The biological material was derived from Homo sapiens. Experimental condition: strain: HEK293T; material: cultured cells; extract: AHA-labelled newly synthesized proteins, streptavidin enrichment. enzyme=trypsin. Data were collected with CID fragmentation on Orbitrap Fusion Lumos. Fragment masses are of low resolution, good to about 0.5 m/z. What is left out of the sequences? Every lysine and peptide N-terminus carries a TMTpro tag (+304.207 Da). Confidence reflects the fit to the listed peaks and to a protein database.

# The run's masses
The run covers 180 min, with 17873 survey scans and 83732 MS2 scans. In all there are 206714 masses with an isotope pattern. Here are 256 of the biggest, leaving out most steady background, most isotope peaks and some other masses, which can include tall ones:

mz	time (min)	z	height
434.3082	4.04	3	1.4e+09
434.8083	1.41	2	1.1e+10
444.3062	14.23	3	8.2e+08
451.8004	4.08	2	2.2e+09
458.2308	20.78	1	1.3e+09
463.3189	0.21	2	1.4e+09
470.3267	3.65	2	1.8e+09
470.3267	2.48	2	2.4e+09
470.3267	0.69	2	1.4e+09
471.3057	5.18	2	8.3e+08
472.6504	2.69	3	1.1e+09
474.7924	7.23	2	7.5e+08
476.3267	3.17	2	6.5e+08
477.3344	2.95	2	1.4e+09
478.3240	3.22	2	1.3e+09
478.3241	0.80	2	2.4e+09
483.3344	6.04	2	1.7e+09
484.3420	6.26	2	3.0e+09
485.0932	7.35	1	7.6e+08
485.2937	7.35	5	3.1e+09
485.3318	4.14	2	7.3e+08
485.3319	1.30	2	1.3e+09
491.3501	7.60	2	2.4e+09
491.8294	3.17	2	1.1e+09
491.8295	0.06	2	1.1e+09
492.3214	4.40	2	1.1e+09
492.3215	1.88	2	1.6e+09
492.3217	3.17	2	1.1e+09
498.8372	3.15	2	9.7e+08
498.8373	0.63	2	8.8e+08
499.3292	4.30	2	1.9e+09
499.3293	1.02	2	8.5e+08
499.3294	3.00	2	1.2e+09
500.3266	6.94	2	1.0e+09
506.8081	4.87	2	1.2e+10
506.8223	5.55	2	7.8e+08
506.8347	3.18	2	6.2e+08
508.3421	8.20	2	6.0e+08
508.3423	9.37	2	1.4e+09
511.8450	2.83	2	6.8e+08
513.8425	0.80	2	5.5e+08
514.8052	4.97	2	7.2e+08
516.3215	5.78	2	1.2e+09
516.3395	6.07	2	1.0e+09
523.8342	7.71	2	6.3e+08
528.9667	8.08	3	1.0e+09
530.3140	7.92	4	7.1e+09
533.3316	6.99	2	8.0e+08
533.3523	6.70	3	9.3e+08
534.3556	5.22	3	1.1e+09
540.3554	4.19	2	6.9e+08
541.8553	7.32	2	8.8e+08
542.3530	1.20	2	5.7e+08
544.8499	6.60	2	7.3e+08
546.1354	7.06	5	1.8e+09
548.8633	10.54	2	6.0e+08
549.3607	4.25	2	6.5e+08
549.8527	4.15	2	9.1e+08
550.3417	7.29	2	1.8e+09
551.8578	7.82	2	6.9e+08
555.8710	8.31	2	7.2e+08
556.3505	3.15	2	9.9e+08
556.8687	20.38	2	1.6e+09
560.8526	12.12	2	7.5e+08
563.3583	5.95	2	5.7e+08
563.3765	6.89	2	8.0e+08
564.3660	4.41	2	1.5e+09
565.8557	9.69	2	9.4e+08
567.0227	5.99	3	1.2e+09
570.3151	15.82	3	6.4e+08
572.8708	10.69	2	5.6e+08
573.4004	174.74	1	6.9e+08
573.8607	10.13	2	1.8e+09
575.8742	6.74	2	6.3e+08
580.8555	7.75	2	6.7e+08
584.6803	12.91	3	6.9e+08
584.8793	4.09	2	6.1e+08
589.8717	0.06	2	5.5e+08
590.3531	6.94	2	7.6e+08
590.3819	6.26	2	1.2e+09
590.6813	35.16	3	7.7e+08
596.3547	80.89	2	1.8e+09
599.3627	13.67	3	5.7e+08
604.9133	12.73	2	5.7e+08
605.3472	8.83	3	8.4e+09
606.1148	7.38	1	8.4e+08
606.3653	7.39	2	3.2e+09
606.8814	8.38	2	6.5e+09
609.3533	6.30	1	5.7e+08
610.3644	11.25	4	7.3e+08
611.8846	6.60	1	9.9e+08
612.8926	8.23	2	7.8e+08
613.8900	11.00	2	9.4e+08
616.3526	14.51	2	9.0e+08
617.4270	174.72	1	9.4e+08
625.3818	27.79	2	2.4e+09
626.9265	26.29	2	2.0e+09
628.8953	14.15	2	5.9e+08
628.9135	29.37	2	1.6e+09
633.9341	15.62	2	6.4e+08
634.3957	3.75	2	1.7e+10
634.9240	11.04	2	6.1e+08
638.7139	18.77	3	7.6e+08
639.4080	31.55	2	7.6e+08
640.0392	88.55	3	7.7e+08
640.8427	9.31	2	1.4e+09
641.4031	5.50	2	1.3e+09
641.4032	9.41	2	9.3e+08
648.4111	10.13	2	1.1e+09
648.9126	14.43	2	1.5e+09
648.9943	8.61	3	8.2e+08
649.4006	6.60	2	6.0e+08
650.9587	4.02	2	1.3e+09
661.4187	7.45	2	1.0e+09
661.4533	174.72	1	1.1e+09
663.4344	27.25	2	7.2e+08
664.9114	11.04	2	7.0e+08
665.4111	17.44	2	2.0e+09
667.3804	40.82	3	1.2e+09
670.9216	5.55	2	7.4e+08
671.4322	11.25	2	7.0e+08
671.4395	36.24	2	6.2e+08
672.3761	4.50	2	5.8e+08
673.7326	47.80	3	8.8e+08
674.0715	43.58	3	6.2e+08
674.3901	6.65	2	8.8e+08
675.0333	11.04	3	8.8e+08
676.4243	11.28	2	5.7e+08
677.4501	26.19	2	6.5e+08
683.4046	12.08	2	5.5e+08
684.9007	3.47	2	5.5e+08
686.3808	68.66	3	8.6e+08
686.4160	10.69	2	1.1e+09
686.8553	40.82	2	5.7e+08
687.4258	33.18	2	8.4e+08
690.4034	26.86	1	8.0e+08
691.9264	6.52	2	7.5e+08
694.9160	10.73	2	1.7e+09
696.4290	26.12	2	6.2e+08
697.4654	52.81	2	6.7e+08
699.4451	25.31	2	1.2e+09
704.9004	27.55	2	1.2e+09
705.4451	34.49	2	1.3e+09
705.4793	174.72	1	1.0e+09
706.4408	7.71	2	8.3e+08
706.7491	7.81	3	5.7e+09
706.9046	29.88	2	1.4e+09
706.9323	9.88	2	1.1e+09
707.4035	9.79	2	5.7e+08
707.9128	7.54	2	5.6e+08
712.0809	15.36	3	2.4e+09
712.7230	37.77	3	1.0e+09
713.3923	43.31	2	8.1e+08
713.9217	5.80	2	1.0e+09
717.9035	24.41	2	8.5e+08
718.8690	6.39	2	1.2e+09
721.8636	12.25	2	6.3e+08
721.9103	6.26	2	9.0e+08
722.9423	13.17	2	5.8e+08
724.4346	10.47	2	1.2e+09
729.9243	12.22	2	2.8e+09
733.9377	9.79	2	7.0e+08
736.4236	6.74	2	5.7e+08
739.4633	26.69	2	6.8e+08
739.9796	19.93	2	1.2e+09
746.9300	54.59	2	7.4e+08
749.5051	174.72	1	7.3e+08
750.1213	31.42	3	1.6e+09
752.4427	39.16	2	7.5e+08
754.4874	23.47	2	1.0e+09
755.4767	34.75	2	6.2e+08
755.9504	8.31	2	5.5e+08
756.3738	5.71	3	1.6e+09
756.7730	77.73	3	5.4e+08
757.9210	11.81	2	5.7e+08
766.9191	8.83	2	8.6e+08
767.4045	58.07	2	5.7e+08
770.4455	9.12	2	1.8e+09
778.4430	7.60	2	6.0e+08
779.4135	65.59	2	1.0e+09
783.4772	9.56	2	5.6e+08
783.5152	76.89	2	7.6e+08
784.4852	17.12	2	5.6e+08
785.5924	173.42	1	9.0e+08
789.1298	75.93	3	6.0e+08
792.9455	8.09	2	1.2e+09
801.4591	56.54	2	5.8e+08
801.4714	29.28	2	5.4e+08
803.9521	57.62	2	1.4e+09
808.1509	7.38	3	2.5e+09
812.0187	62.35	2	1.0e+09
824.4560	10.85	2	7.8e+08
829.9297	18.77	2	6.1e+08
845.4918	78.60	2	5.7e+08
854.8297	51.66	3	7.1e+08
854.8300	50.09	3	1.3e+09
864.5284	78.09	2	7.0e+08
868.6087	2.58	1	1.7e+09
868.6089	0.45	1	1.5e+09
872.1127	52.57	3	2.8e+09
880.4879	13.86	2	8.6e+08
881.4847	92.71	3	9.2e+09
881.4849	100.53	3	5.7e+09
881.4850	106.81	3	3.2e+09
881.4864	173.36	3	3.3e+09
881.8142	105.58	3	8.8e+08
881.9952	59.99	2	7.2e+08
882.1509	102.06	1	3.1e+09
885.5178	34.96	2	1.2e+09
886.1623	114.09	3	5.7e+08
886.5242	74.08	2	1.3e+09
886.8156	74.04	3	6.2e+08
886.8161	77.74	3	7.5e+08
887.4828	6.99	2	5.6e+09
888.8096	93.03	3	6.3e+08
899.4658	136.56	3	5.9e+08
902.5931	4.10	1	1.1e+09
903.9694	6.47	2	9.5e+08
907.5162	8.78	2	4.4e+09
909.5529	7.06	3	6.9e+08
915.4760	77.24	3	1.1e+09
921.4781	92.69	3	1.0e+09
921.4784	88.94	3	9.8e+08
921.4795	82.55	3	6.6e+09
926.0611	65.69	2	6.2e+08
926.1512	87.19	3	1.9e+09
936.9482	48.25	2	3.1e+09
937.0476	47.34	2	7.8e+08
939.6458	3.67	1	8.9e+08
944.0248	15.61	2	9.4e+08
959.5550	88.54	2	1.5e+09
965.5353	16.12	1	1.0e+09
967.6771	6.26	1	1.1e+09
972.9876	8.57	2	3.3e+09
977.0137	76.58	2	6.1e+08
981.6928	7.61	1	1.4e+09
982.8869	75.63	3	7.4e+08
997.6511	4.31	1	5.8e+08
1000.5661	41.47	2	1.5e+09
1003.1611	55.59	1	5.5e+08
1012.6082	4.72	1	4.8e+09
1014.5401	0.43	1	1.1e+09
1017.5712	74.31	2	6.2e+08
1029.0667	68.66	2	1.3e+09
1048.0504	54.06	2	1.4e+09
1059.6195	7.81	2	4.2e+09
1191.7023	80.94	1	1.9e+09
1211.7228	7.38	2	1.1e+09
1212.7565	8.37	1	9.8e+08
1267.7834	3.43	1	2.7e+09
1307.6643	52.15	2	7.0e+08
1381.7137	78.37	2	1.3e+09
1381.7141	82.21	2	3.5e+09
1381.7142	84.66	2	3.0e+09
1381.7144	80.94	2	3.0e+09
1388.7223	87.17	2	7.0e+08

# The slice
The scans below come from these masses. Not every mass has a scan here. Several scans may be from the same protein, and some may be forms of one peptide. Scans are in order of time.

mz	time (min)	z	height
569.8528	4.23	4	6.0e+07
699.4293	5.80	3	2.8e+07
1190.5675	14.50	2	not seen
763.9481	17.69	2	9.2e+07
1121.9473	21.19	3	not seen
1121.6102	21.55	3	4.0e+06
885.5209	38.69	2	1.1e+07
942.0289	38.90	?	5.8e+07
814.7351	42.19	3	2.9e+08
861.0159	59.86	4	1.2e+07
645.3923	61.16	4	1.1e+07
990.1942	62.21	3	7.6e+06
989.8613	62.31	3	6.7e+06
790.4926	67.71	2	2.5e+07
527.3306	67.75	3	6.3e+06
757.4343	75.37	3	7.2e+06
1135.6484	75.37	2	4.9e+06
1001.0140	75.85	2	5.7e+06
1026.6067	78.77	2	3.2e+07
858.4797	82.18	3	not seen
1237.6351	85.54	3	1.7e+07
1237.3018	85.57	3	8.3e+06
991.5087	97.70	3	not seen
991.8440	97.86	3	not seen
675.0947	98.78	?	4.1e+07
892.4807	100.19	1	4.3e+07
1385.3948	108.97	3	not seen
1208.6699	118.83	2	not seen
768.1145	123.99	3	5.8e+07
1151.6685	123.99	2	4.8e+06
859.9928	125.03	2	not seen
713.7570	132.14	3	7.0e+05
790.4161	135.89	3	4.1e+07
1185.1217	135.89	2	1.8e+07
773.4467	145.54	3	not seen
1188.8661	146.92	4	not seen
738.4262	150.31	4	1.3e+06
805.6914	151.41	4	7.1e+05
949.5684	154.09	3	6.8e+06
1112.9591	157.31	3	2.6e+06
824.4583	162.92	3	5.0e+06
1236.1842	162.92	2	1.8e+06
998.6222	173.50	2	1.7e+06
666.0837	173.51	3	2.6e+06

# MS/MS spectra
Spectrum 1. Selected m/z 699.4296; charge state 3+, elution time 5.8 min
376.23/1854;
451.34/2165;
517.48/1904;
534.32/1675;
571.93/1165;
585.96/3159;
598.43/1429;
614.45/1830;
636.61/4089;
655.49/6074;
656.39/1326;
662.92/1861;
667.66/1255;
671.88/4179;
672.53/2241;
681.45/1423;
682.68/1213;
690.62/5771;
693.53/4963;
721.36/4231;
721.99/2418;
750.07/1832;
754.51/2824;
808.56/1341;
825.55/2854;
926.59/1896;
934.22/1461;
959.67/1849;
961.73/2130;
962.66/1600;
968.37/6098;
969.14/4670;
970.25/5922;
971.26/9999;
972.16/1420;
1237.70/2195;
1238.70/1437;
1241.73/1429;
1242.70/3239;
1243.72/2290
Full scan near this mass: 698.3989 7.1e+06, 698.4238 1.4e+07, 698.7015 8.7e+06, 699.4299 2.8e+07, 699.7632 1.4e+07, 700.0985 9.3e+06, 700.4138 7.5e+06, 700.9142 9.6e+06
Assigned peaks:
451.34,y1
517.48,b4(2+)
585.96,b5(2+)
598.43,y2
636.61,b6(2+)
655.49,y3
656.39,y3+i
662.92,b7-H2O(2+)
671.88,b7(2+)
693.53,p-H2O(3+)
721.36,b8(2+)
750.07,b9(2+)
754.51,y4
808.56,b2
825.55,y5
926.59,y6
Match: KAPQHTAVGFK [99%]

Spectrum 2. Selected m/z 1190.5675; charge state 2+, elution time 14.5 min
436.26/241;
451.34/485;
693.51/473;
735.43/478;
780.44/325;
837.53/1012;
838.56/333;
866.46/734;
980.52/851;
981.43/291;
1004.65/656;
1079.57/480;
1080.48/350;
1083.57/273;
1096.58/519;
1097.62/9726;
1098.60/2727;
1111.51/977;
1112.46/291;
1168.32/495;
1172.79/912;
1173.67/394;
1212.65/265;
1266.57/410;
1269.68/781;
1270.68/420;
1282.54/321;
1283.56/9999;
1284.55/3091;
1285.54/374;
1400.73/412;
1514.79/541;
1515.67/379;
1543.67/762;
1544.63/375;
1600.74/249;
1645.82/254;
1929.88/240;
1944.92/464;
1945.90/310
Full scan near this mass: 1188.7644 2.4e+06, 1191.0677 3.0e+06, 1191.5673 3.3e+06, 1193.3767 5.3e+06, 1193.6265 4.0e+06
Assigned peaks:
436.26,b1
451.34,y1
693.51,y4
735.43,b6
780.44,y5
837.53,y6
866.46,b7
980.52,b8
981.43,b8+i
1079.57,y8-H2O
1080.48,y8-H2O+i
1083.57,a9
1097.62,y8
1098.60,y8+i
1111.51,b9
1112.46,b9+i
1212.65,y9
1266.57,b11-NH3
1269.68,y10
1270.68,y10+i
1283.56,b11
1284.55,b11+i
1400.73,y11
1514.79,y12
1543.67,b13
1544.63,b13+i
1600.74,b14
1645.82,y13
1929.88,b18
1944.92,y18
1945.90,y18+i
Match: MGGGGAMNMGDPYGSGGQK [99%]

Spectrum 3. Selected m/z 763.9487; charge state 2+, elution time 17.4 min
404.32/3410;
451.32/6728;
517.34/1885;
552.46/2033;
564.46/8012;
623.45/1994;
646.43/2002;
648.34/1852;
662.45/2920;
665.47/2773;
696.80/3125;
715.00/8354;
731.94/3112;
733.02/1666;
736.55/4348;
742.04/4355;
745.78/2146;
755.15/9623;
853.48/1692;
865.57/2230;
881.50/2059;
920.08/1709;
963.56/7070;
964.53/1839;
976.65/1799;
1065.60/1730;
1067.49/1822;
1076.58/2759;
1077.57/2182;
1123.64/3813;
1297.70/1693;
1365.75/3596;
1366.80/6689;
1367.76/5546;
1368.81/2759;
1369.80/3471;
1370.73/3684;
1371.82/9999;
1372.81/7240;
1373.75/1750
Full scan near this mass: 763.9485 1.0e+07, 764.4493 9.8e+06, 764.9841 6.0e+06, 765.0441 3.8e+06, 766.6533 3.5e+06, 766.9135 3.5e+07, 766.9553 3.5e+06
Assigned peaks:
451.32,y1
623.45,y3
662.45,b3
736.55,y4
755.15,p-H2O(2+)
865.57,y5
1076.58,b7
1077.57,b7+i
Match: ELDEITAK [70%]; alternatively VLEDSDLK [10%]; alternatively another sequence or form [20%]

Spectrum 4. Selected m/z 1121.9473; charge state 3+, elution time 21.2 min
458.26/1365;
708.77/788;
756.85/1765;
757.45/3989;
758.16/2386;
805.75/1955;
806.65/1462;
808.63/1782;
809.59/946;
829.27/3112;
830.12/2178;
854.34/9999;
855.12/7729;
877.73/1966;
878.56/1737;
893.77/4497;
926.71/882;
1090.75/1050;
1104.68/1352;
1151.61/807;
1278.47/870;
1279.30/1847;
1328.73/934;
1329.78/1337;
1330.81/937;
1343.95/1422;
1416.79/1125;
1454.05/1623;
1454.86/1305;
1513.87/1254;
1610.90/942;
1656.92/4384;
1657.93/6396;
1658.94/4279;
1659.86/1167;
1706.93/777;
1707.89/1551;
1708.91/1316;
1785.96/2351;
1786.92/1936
Assigned peaks:
708.77,y10(2+)
757.45,y11(2+)
805.75,y12(2+)
808.63,b2
809.59,b2+i
829.27,b11(2+)
854.34,y13(2+)
877.73,b12(2+) or a3
1104.68,y18(2+)
1151.61,y7
1416.79,y10
1513.87,y11
1610.90,y12
1656.92,b11
1707.89,y13
1708.91,y13+i
Match: AKPPPGGGEQEPPPPPAPQ[Deamidated]DVEMK [40%]; alternatively another sequence or form [60%]

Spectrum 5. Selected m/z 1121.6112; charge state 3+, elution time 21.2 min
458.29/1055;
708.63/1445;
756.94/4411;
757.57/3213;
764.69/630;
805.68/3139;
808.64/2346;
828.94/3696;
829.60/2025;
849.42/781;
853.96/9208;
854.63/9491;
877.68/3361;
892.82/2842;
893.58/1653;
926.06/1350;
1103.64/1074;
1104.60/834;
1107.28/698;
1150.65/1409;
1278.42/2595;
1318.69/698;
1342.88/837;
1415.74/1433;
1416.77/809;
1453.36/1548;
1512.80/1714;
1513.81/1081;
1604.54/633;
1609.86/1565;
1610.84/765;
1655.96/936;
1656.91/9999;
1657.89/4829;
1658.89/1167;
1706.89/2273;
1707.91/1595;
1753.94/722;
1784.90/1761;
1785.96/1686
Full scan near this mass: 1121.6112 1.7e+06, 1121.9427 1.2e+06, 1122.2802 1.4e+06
Assigned peaks:
708.63,y10(2+)
756.94,y11(2+)
764.69,b10(2+)
805.68,y12(2+)
808.64,b2
828.94,b11(2+)
853.96,y13(2+)
877.68,b12(2+) or a3
926.06,b13(2+)
1107.28,b17(2+)
1150.65,y7
1278.42,y22(2+)
1318.69,y9
1415.74,y10
1416.77,y10+i
1512.80,y11
1513.81,y11+i
1609.86,y12
1610.84,y12+i
1656.91,b11
1657.89,b11+i
1706.89,y13
1707.91,y13+i
1753.94,b12
Match: AKPPPGGGEQEPPPPPAPQDVEMK [90%]

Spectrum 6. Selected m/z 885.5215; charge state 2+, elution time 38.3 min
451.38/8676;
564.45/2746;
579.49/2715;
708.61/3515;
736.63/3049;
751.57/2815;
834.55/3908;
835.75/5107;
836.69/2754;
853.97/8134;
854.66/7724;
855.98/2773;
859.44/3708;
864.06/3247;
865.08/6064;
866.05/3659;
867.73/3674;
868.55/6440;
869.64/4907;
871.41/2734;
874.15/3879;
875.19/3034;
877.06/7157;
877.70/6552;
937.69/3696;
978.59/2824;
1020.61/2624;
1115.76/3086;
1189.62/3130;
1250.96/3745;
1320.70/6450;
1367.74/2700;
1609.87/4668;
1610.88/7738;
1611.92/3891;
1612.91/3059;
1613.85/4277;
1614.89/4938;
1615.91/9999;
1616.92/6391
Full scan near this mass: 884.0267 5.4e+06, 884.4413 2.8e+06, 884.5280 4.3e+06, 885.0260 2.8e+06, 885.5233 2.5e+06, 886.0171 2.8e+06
Assigned peaks:
451.38,y1
564.45,y2
834.55,b5
1020.61,b6
1250.96,y8
Match: SQNTVWSVIK [90%]

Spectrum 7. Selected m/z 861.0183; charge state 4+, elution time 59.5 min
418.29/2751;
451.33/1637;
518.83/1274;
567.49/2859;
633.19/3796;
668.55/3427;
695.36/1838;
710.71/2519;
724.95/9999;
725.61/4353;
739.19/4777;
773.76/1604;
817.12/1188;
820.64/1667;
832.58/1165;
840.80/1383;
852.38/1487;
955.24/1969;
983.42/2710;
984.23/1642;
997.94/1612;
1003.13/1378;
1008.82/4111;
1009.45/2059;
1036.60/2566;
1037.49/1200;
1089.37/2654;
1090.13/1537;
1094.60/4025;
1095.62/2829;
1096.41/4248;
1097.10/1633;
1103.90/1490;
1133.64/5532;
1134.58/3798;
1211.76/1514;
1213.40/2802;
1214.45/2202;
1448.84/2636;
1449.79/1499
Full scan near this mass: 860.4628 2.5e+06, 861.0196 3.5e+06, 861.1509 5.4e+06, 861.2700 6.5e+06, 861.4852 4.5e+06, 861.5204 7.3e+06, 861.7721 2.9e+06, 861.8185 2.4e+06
Assigned peaks:
418.29,b1
451.33,y1
633.19,y6(2+)
710.71,b10(2+)
739.19,y8(2+)
817.12,y14(3+)
832.58,y5
955.24,y9(2+)
983.42,b12(2+)
997.94,b19(3+)
1008.82,y19(3+)
1089.37,b14(2+)
Match: IPYVDTQGQLIKPDKPNGIK [90%]

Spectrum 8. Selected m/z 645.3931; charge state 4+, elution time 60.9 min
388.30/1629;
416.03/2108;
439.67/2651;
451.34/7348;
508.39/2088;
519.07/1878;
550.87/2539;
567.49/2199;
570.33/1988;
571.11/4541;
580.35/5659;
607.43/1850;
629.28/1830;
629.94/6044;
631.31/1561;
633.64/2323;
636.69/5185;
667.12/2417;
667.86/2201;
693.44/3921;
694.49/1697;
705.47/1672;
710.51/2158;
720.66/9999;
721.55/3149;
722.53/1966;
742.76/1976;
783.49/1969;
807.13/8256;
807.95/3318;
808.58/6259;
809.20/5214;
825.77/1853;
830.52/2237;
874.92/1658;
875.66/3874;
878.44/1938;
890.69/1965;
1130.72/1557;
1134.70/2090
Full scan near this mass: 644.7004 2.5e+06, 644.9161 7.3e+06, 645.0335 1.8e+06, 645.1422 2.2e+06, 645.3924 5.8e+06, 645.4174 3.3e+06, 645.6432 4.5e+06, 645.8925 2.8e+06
Assigned peaks:
416.03,y4(2+)
451.34,y1
570.33,y7(2+)
580.35,y2
693.44,y3
694.49,y3+i
720.66,b7(2+)
825.77,b9(2+)
830.52,y4
874.92,b10(2+)
Match: NFAEQLKPLVHLEK [90%]

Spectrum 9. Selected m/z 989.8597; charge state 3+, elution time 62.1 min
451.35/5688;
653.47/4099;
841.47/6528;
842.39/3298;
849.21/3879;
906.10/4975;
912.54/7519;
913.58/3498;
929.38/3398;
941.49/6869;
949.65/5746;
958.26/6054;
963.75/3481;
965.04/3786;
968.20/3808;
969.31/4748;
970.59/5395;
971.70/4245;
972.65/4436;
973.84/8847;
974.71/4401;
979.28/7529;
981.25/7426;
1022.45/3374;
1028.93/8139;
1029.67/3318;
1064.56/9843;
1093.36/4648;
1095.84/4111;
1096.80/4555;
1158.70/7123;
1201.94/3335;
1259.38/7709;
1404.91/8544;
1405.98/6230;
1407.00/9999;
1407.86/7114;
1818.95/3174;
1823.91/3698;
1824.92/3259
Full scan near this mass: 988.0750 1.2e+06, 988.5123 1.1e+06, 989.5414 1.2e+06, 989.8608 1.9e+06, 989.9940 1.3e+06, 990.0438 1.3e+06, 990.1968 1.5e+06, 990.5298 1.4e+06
Assigned peaks:
451.35,y1
653.47,y3
841.47,y5
842.39,y5+i
849.21,b9(2+)
912.54,y6
913.58,y6+i
973.84,y12(2+)
979.28,b11(2+)
1022.45,b6
1028.93,b12(2+)
1064.56,b13(2+)
1095.84,y14(2+)
1158.70,y8
1201.94,y16(2+) or b16(2+)
1259.38,b17(2+)
Match: FNPDEDKQNLFVAGMSDK [99%]

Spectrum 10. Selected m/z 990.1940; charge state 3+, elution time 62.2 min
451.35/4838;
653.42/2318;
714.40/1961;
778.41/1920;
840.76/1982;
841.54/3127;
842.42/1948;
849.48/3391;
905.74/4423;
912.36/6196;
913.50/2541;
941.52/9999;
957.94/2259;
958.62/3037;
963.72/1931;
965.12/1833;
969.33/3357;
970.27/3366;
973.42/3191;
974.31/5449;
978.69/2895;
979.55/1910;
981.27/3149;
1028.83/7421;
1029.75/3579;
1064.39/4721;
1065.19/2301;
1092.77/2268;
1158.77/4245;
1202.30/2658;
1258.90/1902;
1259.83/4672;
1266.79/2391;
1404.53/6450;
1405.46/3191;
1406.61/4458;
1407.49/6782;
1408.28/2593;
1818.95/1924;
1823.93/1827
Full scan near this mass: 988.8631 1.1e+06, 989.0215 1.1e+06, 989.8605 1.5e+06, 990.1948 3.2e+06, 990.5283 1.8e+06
Assigned peaks:
451.35,y1
653.42,y3
778.41,b4
840.76,b9-H2O(2+)
841.54,y5
842.42,y5+i
849.48,b9(2+)
905.74,b10(2+)
912.36,y6
913.50,y6+i
965.12,y12-H2O(2+)
974.31,y12(2+)
1028.83,b12(2+)
1064.39,b13(2+)
1158.77,y8 or b15(2+)
1202.30,y16(2+) or b16(2+)
Match: FNPDEDKQN[Deamidated]LFVAGMSDK [45%]; alternatively FNPDEDKQ[Deamidated]NLFVAGMSDK [40%]; alternatively FN[Deamidated]PDEDKQNLFVAGMSDK [10%]

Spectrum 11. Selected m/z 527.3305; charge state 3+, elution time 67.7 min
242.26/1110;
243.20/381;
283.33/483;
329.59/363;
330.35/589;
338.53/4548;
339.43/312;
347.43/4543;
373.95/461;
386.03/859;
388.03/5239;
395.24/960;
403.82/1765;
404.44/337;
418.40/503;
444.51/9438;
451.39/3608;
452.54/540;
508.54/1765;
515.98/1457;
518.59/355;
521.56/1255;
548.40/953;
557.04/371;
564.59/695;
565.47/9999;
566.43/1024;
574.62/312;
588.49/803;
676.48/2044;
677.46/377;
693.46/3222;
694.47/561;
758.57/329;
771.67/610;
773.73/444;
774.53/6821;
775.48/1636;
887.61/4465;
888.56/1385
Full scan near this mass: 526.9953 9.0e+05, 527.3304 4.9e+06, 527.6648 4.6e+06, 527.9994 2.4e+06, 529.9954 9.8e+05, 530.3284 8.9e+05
Assigned peaks:
283.33,y2(2+)
347.43,y3(2+)
388.03,b4(2+)
403.82,y4(2+)
418.40,b1
444.51,b5(2+)
451.39,y1
452.54,y1+i
508.54,b6(2+)
521.56,p-H2O(3+)
548.40,y2-NH3
565.47,y2 or b7(2+)
588.49,b3
676.48,y3-NH3
677.46,y3-NH3+i
693.46,y3
694.47,y3+i
774.53,b4
775.48,b4+i
887.61,b5
888.56,b5+i
Match: LLGWIQNK [99%]

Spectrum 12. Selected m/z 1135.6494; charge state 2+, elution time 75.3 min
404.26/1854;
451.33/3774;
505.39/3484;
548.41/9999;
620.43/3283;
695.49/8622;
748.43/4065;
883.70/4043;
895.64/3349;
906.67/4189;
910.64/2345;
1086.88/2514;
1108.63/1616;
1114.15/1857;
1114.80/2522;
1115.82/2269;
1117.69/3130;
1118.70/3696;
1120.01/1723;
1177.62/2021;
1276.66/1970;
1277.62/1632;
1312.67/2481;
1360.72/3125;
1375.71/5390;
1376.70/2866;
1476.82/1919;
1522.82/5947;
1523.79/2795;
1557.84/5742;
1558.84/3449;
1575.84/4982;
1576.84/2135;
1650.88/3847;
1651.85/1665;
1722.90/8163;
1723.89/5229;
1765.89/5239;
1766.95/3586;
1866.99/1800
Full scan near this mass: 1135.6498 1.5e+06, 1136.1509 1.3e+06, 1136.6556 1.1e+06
Assigned peaks:
404.26,b1
451.33,y1
505.39,b2
548.41,y2
695.49,y3
883.70,y13(2+)
895.64,y5
1177.62,b8
1276.66,b9
1277.62,b9+i
1375.71,b10
1376.70,b10+i
1476.82,b11
1557.84,b12-H2O
1558.84,b12-H2O+i
1575.84,b12
1576.84,b12+i
1722.90,b13
1723.89,b13+i
1765.89,y13
1766.95,y13+i
1866.99,y14
Match: VTPPEGYEVVTVFPK [99%]

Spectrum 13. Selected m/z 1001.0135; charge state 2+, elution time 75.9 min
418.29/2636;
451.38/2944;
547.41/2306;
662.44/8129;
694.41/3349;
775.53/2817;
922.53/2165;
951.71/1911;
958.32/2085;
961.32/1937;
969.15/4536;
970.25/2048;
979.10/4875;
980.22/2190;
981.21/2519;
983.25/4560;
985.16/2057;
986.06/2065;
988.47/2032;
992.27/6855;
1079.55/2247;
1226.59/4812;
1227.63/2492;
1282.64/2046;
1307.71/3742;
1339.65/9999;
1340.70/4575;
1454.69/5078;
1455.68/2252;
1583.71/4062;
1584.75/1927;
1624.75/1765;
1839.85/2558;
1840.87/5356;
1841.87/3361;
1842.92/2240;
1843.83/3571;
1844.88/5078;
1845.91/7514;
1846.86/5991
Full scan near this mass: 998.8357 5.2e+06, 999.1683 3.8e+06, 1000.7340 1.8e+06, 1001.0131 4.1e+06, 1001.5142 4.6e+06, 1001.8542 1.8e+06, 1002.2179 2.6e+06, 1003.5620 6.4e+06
Assigned peaks:
418.29,b1
547.41,b2 or y5
662.44,b3
694.41,y6
775.53,b4
922.53,b5
992.27,p-H2O(2+)
1079.55,y9
1226.59,y10
1227.63,y10+i
1307.71,b8
1339.65,y11
1340.70,y11+i
1454.69,y12
1455.68,y12+i
1583.71,y13
1584.75,y13+i
1624.75,b11-H2O
Match: LEDIFQQEFSTPSR [99%]

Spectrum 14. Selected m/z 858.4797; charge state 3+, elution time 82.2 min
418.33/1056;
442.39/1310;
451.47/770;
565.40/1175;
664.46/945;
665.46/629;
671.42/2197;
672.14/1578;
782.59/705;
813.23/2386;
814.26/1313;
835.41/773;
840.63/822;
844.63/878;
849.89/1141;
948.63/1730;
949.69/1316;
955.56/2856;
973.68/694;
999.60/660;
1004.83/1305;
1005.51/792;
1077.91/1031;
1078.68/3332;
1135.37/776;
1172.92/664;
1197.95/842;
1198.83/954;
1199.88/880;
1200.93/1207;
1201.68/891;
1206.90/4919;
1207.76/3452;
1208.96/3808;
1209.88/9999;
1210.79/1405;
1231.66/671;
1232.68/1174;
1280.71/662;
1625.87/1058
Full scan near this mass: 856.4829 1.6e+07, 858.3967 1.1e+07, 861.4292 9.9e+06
Assigned peaks:
418.33,b1
565.40,b2
664.46,b3
671.42,y8(2+)
813.23,y11(2+)
835.41,b5
948.63,b6
949.69,b6+i
1004.83,y15(2+)
1077.91,y16(2+)
1231.66,b9
Match: LFVGNLPADITEDEFKR isolated at M+1 [55%]; alternatively LFVGN[Deamidated]LPADITEDEFKR [15%]; alternatively LFVGNLPADITEDEFKR[Deamidated] [5%]; alternatively another sequence or form [25%]

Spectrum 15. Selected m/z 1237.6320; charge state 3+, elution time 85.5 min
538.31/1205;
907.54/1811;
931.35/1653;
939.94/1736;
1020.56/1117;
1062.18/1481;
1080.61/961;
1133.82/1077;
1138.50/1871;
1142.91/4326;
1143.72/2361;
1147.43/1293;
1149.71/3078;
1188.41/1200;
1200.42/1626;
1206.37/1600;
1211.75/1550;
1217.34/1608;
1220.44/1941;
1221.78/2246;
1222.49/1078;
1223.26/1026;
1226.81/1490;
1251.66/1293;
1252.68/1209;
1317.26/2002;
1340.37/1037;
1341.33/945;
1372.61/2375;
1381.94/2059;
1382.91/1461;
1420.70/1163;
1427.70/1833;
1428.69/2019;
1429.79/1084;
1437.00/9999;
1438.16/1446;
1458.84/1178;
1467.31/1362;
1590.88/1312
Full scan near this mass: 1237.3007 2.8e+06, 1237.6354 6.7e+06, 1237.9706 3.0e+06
Assigned peaks:
538.31,y2
1133.82,b18-H2O(2+)
1138.50,b7
1142.91,b18(2+)
1226.81,y8
1420.70,b10
1427.70,y10
1428.69,y10+i
1590.88,b12
Match: VITNQYN[Deamidated]NPAGLYSSENISNFNNALESK [35%]; alternatively VITN[Deamidated]QYNNPAGLYSSENISNFNNALESK [25%]; alternatively VITNQ[Deamidated]YNNPAGLYSSENISNFNNALESK [15%]; alternatively VITNQYNN[Deamidated]PAGLYSSENISNFNNALESK [10%]; alternatively another sequence or form [15%]

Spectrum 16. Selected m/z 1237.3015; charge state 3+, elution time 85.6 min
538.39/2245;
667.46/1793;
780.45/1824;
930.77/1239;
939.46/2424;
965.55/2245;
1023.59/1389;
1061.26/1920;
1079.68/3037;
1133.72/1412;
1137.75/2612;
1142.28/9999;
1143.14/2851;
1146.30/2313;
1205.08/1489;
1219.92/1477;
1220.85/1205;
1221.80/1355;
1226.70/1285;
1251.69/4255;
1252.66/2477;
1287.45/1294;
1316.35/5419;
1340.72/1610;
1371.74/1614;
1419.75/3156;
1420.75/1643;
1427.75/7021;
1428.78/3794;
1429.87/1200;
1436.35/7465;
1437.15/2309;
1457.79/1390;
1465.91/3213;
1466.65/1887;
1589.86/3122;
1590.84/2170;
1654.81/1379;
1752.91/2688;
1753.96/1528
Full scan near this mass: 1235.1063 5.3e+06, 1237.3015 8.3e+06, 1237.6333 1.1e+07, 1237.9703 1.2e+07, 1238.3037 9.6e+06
Assigned peaks:
538.39,y2
667.46,y3
780.45,y4
965.55,y6
1023.59,b6
1061.26,y16(2+)
1079.68,y7
1137.75,b7 or y18-NH3(2+)
1142.28,b18(2+)
1146.30,y18(2+)
1226.70,y8
1251.69,b8
1252.66,b8+i
1287.45,y21(2+)
1316.35,b21(2+)
1340.72,y9
1419.75,b10
1420.75,b10+i
1427.75,y10
1428.78,y10+i
1465.91,b24(2+)
1589.86,b12
1590.84,b12+i
1654.81,y12
1752.91,b13
1753.96,b13+i
Match: VITNQYNNPAGLYSSENISNFNNALESK [99%]

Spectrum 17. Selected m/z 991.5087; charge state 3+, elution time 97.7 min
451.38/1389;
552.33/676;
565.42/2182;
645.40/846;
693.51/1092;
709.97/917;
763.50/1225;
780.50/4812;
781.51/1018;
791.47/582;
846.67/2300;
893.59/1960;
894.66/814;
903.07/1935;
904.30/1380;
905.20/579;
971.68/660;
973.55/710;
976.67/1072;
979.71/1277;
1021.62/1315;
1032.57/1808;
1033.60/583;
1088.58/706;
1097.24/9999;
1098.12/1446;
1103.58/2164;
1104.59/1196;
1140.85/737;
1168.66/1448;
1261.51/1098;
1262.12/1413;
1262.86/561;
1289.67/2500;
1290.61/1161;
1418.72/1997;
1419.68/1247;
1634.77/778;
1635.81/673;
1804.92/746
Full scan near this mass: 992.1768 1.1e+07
Assigned peaks:
451.38,y1
552.33,b7(2+)
565.42,y2
645.40,b3-H2O
693.51,y3
709.97,b9(2+)
763.50,y4-NH3
780.50,y4
781.51,y4+i
791.47,b4
846.67,b12(2+)
893.59,y5
894.66,y5+i
903.07,b13(2+)
976.67,b14(2+)
1021.62,y6
1032.57,b6
1033.60,b6+i
1097.24,b16(2+)
1103.58,b7
1104.59,b7+i
1140.85,b17(2+)
1168.66,y7
1261.51,b19(2+)
1289.67,b8
1290.61,b8+i
1418.72,b9
1419.68,b9+i
1634.77,b11
1635.81,b11+i
1804.92,b13
Match: DQDQLQAWESEGLFQISQNK [99%]

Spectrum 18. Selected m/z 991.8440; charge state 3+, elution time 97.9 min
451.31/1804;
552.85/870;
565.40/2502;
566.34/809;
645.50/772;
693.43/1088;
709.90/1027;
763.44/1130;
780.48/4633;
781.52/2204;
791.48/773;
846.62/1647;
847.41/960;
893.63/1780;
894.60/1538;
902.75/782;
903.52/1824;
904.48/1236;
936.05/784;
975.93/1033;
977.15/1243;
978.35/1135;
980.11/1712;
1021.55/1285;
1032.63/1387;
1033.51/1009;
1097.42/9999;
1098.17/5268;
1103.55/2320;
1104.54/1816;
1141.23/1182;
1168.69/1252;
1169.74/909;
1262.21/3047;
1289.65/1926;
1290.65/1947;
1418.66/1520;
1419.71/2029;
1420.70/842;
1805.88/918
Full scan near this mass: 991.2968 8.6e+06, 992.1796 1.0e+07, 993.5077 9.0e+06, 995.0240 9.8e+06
Against scan 17, the neutral mass is about 1.01 Da heavier. Recurring here: scan 17's b17(2+), y1, y2, y3, y4, y5, y6 and y7.
Assigned peaks:
451.31,y1
552.85,b7(2+)
565.40,y2
566.34,y2+i
645.50,b3-H2O
693.43,y3
763.44,y4-NH3 or a4
780.48,y4
781.52,y4+i
791.48,b4
893.63,y5
903.52,b13(2+)
977.15,b14(2+)
1021.55,y6
1097.42,b16(2+)
1141.23,b17(2+)
1168.69,y7
1169.74,y7+i
1262.21,b19(2+)
1290.65,b8
1419.71,b9
1420.70,b9+i
1805.88,b13
Match: DQDQLQ[Deamidated]AWESEGLFQISQNK [70%]; alternatively another sequence or form [30%]

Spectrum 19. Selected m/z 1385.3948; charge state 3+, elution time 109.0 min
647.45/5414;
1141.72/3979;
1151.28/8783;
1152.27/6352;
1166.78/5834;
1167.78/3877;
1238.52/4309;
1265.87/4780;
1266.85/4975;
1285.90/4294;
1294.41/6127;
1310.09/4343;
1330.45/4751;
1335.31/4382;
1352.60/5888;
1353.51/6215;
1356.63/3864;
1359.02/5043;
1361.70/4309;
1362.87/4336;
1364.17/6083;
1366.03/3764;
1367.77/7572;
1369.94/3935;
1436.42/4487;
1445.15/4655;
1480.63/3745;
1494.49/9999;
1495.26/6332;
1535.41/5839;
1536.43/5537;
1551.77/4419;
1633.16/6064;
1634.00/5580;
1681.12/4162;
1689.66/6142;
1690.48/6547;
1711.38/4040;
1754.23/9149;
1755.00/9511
Assigned peaks:
647.45,y3
1166.78,y7
1167.78,y7+i
1265.87,y8
1359.02,y22(2+)
1445.15,b22(2+)
1551.77,b24(2+)
1633.16,b25(2+)
1754.23,b27(2+)
Match: KPTTDEGTASSEVN[Deamidated]ATEEMSTLVNYIEPVK [45%]; alternatively KPTTDEGTASSEVNATEEMSTLVN[Deamidated]YIEPVK [15%]; alternatively KPTTDEGTASSEVNATEEMSTLVNYIEPVK isolated at M+1 [5%]; alternatively another sequence or form [35%]

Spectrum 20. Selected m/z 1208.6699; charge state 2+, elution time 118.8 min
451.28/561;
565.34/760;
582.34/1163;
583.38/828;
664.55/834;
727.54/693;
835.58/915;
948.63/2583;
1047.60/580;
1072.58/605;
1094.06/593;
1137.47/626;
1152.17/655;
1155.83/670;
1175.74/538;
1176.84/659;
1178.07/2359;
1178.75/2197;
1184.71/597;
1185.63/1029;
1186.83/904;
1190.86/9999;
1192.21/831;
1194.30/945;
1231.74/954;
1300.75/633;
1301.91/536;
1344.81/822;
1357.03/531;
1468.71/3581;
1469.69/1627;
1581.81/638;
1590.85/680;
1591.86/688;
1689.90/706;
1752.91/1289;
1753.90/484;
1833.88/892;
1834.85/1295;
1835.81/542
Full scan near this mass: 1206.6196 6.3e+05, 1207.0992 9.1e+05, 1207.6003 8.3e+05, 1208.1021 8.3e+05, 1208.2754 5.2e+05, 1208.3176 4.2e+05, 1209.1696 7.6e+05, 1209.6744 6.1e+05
Assigned peaks:
451.28,y1
565.34,b2
664.55,b3
727.54,y3
835.58,b5
948.63,b6
1072.58,y6
1185.63,y7
1186.83,y7+i
1231.74,b9
1300.75,y8
1301.91,y8+i
1344.81,b10
1468.71,y10
1469.69,y10+i
1581.81,y11
1689.90,b13
1752.91,y13
1753.90,y13+i
1833.88,y14-H2O
Match: LFVGNLPADITEDEFK [99%]

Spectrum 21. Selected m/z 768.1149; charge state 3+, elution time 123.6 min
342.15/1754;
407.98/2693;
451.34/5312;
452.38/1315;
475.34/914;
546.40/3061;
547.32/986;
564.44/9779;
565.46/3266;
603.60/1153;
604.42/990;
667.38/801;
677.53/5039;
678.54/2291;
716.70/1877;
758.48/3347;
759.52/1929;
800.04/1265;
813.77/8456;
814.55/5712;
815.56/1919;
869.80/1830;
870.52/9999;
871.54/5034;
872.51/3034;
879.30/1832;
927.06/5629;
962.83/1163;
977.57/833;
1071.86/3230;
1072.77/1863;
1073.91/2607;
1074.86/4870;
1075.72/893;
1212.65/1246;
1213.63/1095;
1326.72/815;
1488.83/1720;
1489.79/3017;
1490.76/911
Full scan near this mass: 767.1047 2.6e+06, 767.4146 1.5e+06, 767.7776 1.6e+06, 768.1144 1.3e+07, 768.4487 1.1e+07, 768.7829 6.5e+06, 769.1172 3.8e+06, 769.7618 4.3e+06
Assigned peaks:
407.98,y4(2+)
451.34,y1
452.38,y1+i
475.34,b2
546.40,b3
547.32,b3+i
564.44,y2
565.46,y2+i
603.60,y7(2+)
677.53,y3
678.54,y3+i
716.70,y9(2+)
758.48,b5
759.52,b5+i
813.77,b12(2+)
814.55,y4
815.56,y4+i
879.30,y12(2+)
977.57,y5
1212.65,b9
1213.63,b9+i
1488.83,b11
Match: GLAPDLPEDLYHLIK [99%]

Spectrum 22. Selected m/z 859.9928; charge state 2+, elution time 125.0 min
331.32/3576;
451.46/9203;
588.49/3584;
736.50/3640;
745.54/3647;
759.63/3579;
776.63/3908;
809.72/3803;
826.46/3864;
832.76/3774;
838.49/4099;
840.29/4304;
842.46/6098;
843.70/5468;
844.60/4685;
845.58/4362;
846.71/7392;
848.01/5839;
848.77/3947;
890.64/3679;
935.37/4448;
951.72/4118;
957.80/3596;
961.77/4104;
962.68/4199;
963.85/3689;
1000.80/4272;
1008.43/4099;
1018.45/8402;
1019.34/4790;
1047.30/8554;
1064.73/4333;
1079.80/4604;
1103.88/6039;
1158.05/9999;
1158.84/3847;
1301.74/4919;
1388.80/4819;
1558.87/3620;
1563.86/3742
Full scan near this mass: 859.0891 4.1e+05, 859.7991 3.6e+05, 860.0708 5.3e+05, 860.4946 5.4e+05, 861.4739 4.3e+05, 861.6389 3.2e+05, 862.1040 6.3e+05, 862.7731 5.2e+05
Assigned peaks:
331.32,y3
588.49,b3
890.64,y8
961.77,y9
1018.45,y10
1019.34,y10+i
1301.74,y13
1388.80,b11
Match: LGLLGALMAEDGVR [90%]

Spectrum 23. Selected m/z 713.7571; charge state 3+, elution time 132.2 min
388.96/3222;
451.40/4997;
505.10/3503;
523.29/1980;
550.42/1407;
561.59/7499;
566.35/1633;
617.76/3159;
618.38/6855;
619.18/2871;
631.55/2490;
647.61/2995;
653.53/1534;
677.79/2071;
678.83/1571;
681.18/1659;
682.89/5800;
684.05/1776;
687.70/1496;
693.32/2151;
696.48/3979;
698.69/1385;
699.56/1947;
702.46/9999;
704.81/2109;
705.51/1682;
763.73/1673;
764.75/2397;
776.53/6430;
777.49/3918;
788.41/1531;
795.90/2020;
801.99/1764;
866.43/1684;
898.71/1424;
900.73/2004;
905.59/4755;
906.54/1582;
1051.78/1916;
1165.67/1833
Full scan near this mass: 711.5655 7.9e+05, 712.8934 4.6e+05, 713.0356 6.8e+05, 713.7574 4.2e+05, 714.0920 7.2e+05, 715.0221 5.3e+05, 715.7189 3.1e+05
Assigned peaks:
388.96,y4(2+)
451.40,y1
505.10,b7(2+)
561.59,b8(2+)
566.35,y2
617.76,b9(2+)
682.89,b10(2+)
776.53,y4
777.49,y4+i
905.59,y5
906.54,y5+i
Match: SIFGDALLIEPLDK [90%]

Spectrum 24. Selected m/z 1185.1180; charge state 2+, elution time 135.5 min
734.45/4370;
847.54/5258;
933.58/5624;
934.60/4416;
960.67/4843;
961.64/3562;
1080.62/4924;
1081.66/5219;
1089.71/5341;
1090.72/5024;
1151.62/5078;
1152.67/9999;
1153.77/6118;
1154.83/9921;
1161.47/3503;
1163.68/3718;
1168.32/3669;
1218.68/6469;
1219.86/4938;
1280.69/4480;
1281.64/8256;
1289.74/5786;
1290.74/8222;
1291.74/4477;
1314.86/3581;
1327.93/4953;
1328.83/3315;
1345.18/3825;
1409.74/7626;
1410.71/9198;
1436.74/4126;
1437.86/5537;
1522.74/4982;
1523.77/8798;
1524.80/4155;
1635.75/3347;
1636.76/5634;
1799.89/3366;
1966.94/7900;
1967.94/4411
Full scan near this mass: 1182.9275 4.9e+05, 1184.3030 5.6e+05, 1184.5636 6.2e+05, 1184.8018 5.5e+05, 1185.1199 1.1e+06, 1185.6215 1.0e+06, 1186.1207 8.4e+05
Assigned peaks:
734.45,b4
847.54,b5
933.58,y8
960.67,b6
961.64,b6+i
1080.62,y9
1089.71,b7
1151.62,y10
1218.68,b8
1219.86,b8+i
1280.69,y11
1289.74,b9
1409.74,y12
1436.74,b10
1522.74,y13
1523.77,b11
1524.80,b11+i
1635.75,y14
Match: VSNELLEEAFSQFGPIER [90%]

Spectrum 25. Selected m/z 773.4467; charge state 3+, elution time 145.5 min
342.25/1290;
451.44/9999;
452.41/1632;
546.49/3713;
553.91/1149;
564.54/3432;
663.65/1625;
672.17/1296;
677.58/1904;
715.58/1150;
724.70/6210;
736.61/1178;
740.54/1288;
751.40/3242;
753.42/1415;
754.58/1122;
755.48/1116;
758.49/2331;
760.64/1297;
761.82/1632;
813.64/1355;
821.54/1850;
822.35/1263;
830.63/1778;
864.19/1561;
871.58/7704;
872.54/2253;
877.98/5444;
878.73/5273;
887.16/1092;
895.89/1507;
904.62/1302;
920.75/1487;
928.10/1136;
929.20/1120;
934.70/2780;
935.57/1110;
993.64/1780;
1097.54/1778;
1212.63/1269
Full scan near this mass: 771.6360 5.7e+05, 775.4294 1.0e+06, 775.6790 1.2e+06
Compared with scan 21, the neutral mass is about 16.00 Da heavier. The peaks in common include scan 21's b5, b9, y1, y2 and y3. Moved by the same mass, divided by the ion's charge: scan 21's b12(2+) to 821.54, y4 to 830.63, y5 to 993.64, y9(2+) to 724.70, y12(2+) to 887.16.
Assigned peaks:
451.44,y1
452.41,y1+i
546.49,b3 or y2-H2O
564.54,y2
663.65,b10(2+)
677.58,y3
715.58,y9-H2O(2+)
724.70,y9(2+)
740.54,b5-H2O
758.49,b5
813.64,y4-NH3
821.54,b12(2+)
830.63,y4
871.58,b6
872.54,b6+i
877.98,b13(2+)
887.16,y12(2+)
934.70,b14(2+)
993.64,y5
1212.63,b9
Match: GLAPDLPEDLYH[Oxidation]LIK [90%]

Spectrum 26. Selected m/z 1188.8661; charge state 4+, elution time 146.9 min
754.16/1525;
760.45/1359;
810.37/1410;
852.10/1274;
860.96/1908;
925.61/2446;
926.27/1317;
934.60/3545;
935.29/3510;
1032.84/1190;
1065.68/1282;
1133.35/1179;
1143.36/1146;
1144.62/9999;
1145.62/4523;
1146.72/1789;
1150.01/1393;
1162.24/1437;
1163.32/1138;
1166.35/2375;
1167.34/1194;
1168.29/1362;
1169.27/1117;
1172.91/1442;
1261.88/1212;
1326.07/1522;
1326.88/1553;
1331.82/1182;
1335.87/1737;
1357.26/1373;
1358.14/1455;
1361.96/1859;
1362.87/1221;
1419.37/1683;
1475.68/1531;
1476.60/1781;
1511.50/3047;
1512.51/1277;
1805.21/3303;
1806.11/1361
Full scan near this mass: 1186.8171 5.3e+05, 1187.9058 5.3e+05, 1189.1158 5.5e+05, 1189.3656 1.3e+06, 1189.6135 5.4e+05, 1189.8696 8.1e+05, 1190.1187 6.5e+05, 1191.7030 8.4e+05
Assigned peaks:
754.16,b8(2+)
760.45,y7
810.37,b9(2+)
860.96,b10(2+)
934.60,b11(2+)
1032.84,b13(2+)
1144.62,y11
1145.62,y11+i
1172.91,y23(2+)
1261.88,b17(2+)
1361.96,b19(2+)
1419.37,b20(2+)
1475.68,b21(2+)
1511.50,b22(2+)
1805.21,b28(2+)
Match: IKEEPVSDITFPVSEELEADLASGDQSLPMGVLGAQSER [90%]

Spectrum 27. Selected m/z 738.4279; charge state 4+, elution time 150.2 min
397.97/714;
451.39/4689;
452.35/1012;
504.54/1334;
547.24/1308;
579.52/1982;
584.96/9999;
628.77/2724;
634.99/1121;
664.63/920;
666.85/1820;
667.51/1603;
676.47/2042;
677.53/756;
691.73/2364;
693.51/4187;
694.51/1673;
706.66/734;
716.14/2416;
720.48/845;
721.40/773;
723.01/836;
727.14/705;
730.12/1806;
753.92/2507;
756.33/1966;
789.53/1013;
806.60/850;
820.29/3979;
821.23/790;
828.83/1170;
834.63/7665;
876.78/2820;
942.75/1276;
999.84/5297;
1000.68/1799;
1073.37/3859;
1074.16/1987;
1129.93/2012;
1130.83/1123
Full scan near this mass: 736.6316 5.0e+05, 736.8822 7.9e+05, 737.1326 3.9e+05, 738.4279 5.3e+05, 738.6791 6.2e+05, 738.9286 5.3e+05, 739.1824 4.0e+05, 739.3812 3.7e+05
Assigned peaks:
397.97,b2(2+)
451.39,y1
452.35,y1+i
579.52,y2
634.99,b6(2+)
676.47,y3-NH3
677.53,y3-NH3+i
691.73,b7(2+)
693.51,y3
694.51,y3+i
756.33,b8(2+)
789.53,y4-NH3
806.60,y4
820.29,b9(2+)
876.78,b10(2+)
999.84,b12(2+)
1073.37,b13(2+)
1129.93,b14(2+)
Match: GKPYLTLEQLMDFINQK [99%]

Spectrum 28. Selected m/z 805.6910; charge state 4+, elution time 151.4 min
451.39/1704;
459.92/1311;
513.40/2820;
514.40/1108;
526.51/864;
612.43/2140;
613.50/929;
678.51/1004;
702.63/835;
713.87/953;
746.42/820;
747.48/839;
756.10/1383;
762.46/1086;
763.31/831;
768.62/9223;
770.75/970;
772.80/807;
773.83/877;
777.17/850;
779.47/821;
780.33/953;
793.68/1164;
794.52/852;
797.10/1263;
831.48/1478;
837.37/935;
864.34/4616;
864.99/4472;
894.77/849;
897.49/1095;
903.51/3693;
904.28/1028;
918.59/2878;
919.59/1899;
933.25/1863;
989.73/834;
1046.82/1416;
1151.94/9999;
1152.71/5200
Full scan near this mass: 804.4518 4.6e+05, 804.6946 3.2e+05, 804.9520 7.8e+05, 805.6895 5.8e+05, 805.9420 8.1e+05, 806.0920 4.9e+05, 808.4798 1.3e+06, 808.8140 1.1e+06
Assigned peaks:
513.40,y5
514.40,y5+i
612.43,y6
613.50,y6+i
837.37,b14(2+)
918.59,b7
919.59,b7+i
933.25,y18(2+)
989.73,y19(2+)
1046.82,y20(2+)
1151.94,y22(2+)
Match: VGSAADIPINISETDLSLLTATVVPPSGR with a sodium ion in place of a proton (+21.982 Da); the site is not settled [40%]; alternatively another sequence or form [60%]

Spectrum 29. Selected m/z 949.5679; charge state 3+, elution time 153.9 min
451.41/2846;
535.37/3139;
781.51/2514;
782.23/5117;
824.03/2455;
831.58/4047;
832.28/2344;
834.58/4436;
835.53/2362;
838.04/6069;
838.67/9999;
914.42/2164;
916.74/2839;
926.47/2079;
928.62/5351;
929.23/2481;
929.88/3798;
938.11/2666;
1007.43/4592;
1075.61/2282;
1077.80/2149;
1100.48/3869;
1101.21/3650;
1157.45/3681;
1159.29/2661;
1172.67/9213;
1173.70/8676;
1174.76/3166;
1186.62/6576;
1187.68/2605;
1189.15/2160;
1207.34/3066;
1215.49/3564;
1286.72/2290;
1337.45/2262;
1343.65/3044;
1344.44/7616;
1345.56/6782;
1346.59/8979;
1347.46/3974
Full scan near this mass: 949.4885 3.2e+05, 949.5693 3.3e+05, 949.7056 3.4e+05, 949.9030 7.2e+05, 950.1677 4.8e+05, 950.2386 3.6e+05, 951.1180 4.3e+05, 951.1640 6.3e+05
Assigned peaks:
781.51,b8(2+)
834.58,y7
835.53,y7+i
838.04,b9(2+)
916.74,y13(2+)
1007.43,b12(2+)
1075.61,y9
1172.67,y10
1215.49,y18(2+)
Match: LLGWIQNKLPQLPITNFSR [90%]

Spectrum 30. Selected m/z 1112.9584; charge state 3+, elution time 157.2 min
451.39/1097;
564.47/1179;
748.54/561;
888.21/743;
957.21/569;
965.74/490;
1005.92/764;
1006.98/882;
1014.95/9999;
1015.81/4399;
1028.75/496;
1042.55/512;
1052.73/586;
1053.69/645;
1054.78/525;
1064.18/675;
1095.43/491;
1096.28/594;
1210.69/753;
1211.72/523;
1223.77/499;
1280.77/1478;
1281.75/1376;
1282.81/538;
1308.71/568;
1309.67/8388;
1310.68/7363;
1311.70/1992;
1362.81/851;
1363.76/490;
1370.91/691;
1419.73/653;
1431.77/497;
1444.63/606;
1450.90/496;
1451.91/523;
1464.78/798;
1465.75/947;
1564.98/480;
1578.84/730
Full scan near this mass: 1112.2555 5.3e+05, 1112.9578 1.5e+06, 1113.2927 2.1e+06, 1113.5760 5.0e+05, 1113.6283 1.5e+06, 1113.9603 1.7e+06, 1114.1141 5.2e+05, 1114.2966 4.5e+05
Assigned peaks:
451.39,y1
564.47,y2
957.21,y16-H2O(2+)
1014.95,y17(2+)
1053.69,y6
1054.78,y6+i
1064.18,y18(2+)
1210.69,b7
1211.72,b7+i
1223.77,y8
1280.77,y9
1281.75,y9+i
1309.67,b8
1310.68,b8+i
1450.90,y11
Match: ELEYLEEVPPGNVLGIGGLQDFVLK [90%]

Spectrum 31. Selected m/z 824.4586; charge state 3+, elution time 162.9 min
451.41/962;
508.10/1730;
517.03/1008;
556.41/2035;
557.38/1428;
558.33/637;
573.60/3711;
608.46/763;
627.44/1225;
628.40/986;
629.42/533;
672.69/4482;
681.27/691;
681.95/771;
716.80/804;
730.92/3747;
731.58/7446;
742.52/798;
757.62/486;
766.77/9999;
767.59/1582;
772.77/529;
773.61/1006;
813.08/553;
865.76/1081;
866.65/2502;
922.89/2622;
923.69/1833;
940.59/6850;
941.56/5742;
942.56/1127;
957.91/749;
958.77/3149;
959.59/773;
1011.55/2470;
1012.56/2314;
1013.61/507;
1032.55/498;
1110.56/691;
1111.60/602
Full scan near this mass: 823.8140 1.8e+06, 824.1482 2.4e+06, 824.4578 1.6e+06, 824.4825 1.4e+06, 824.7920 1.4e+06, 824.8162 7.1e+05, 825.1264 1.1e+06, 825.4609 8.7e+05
Assigned peaks:
573.60,b8(2+)
627.44,y5-H2O
672.69,b10-H2O(2+)
681.27,b10(2+)
730.92,b11(2+)
742.52,y6
757.62,b12-H2O(2+)
766.77,b12(2+)
865.76,b14(2+)
940.59,y8
1011.55,y9
1032.55,b7
1110.56,y10
1111.60,y10+i
Match: DDLIASILSEVAPTPLDELR [90%]

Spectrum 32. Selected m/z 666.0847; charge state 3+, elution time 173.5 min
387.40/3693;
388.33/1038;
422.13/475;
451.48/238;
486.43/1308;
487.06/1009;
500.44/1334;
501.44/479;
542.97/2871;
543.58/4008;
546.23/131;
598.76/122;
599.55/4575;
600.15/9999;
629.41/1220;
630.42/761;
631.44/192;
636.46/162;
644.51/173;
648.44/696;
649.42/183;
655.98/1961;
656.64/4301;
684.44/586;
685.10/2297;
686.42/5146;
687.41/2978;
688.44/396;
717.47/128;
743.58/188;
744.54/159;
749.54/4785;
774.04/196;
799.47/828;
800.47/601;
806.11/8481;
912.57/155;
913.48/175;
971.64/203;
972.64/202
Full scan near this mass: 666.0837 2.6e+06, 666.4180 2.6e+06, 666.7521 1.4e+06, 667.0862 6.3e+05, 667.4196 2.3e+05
Assigned peaks:
387.40,y3
388.33,y3+i
486.43,b6(2+)
500.44,y4
501.44,y4+i
542.97,b7(2+)
599.55,b8(2+)
629.41,y5
644.51,b3
655.98,b9(2+)
684.44,b10(2+)
686.42,y6
687.41,y6+i
743.58,b4
799.47,y7
912.57,y8
971.64,b6
Match: LLIVVELLLGEIPDR [90%]

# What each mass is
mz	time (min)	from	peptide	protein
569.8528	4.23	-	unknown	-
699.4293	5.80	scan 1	KAPQHTAVGFK	PSMD3
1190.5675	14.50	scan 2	MGGGGAMNMGDPYGSGGQK	SFPQ
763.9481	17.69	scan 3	ELDEITAK (uncertain)	CDC40, if the peptide is right
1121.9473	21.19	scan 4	AKPPPGGGEQEPPPPPAPQ[Deamidated]DVEMK (only a guess)	PSMD3, if the peptide is right
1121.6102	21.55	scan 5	AKPPPGGGEQEPPPPPAPQDVEMK	PSMD3
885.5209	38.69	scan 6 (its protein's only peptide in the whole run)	SQNTVWSVIK	SLC25A15 (rests on one peptide)
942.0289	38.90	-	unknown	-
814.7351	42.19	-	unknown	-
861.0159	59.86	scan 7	IPYVDTQGQLIKPDKPNGIK	UAP1
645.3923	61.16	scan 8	NFAEQLKPLVHLEK	MED18
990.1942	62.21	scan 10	FNPDEDKQN[Deamidated]LFVAGMSDK (site uncertain)	CDC40
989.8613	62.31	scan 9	FNPDEDKQNLFVAGMSDK	CDC40
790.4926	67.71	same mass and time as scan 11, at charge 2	LLGWIQNK	FLNA (or a close relative)
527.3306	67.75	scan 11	LLGWIQNK	FLNA (or a close relative)
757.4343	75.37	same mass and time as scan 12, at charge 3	VTPPEGYEVVTVFPK	PDLIM1
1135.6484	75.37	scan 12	VTPPEGYEVVTVFPK	PDLIM1
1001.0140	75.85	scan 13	LEDIFQQEFSTPSR	SENP3
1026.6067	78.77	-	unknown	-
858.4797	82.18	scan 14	LFVGNLPADITEDEFKR isolated at M+1 (uncertain)	SFPQ, if the peptide is right
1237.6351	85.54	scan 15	VITNQYN[Deamidated]NPAGLYSSENISNFNNALESK (site uncertain)	PDLIM1
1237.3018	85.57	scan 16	VITNQYNNPAGLYSSENISNFNNALESK	PDLIM1
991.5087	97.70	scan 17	DQDQLQAWESEGLFQISQNK	UAP1
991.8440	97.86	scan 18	DQDQLQ[Deamidated]AWESEGLFQISQNK (uncertain)	UAP1, if the peptide is right
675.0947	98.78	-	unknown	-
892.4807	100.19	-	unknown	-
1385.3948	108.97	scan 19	KPTTDEGTASSEVN[Deamidated]ATEEMSTLVNYIEPVK (only a guess)	PLCB3, if the peptide is right
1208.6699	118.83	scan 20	LFVGNLPADITEDEFK	SFPQ
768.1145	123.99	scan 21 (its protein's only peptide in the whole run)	GLAPDLPEDLYHLIK	RPS13 (rests on one peptide)
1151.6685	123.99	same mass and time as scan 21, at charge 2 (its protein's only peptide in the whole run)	GLAPDLPEDLYHLIK	RPS13 (rests on one peptide)
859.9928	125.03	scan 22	LGLLGALMAEDGVR	SENP3
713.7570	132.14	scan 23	SIFGDALLIEPLDK	PLCB3
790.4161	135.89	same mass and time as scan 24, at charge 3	VSNELLEEAFSQFGPIER	SFPQ
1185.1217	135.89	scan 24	VSNELLEEAFSQFGPIER	SFPQ
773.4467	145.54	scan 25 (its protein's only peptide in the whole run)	GLAPDLPEDLYH[Oxidation]LIK	RPS13 (rests on one peptide)
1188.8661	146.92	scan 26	IKEEPVSDITFPVSEELEADLASGDQSLPMGVLGAQSER	SUPT7L
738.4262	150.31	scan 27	GKPYLTLEQLMDFINQK	PLCB3
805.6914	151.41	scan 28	VGSAADIPINISETDLSLLTATVVPPSGR and a sodium ion in place of a proton (+21.982 Da), position not fixed by the fragments (only a guess)	FLNA, if the peptide is right
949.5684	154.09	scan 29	LLGWIQNKLPQLPITNFSR	FLNA
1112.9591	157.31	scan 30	ELEYLEEVPPGNVLGIGGLQDFVLK	EFL1
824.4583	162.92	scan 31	DDLIASILSEVAPTPLDELR	PLCB3
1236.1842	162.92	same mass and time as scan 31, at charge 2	DDLIASILSEVAPTPLDELR	PLCB3
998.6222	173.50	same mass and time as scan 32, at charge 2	LLIVVELLLGEIPDR	PSMD3
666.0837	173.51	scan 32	LLIVVELLLGEIPDR	PSMD3

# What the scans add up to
- Scans 1, 5 and 32: 3 peptides of 26S proteasome non-ATPase regulatory subunit 3 (PSMD3, O43242). These scans cover residues 15-38, 315-325 and 331-345 of its 534 residues. Scan 4 may belong here too.
- Scans 2, 20 and 24: 3 peptides of Splicing factor, proline- and glutamine-rich (SFPQ, P23246). These scans cover residues 299-314, 382-399 and 612-630 of its 707 residues. Scan 14 may belong here too.
- Scans 7 and 17: 2 peptides of UDP-N-acetylhexosamine pyrophosphorylase (UAP1, Q16222). These scans cover residues 83-102 and 358-377 of its 522 residues. Scan 18 may belong here too.
- Scans 11 and 29: 2 peptides of Filamin-A (FLNA, P21333). These scans cover residues 172-190 of its 2647 residues. 1 of the peptides could also come from a close relative. Scan 28 may belong here too.
- Scans 12, 15 and 16: 2 peptides of PDZ and LIM domain protein 1 (PDLIM1, O00151). These scans cover residues 139-166 and 315-329 of its 329 residues.
- Scans 13 and 22: 2 peptides of Sentrin-specific protease 3 (SENP3, Q9H4L4). These scans cover residues 197-210 and 343-356 of its 574 residues.
- Scans 23, 27 and 31: 3 peptides of 1-phosphatidylinositol 4,5-bisphosphate phosphodiesterase beta-3 (PLCB3, Q01970). These scans cover residues 237-253, 431-444 and 939-958 of its 1234 residues. Scan 19 may belong here too.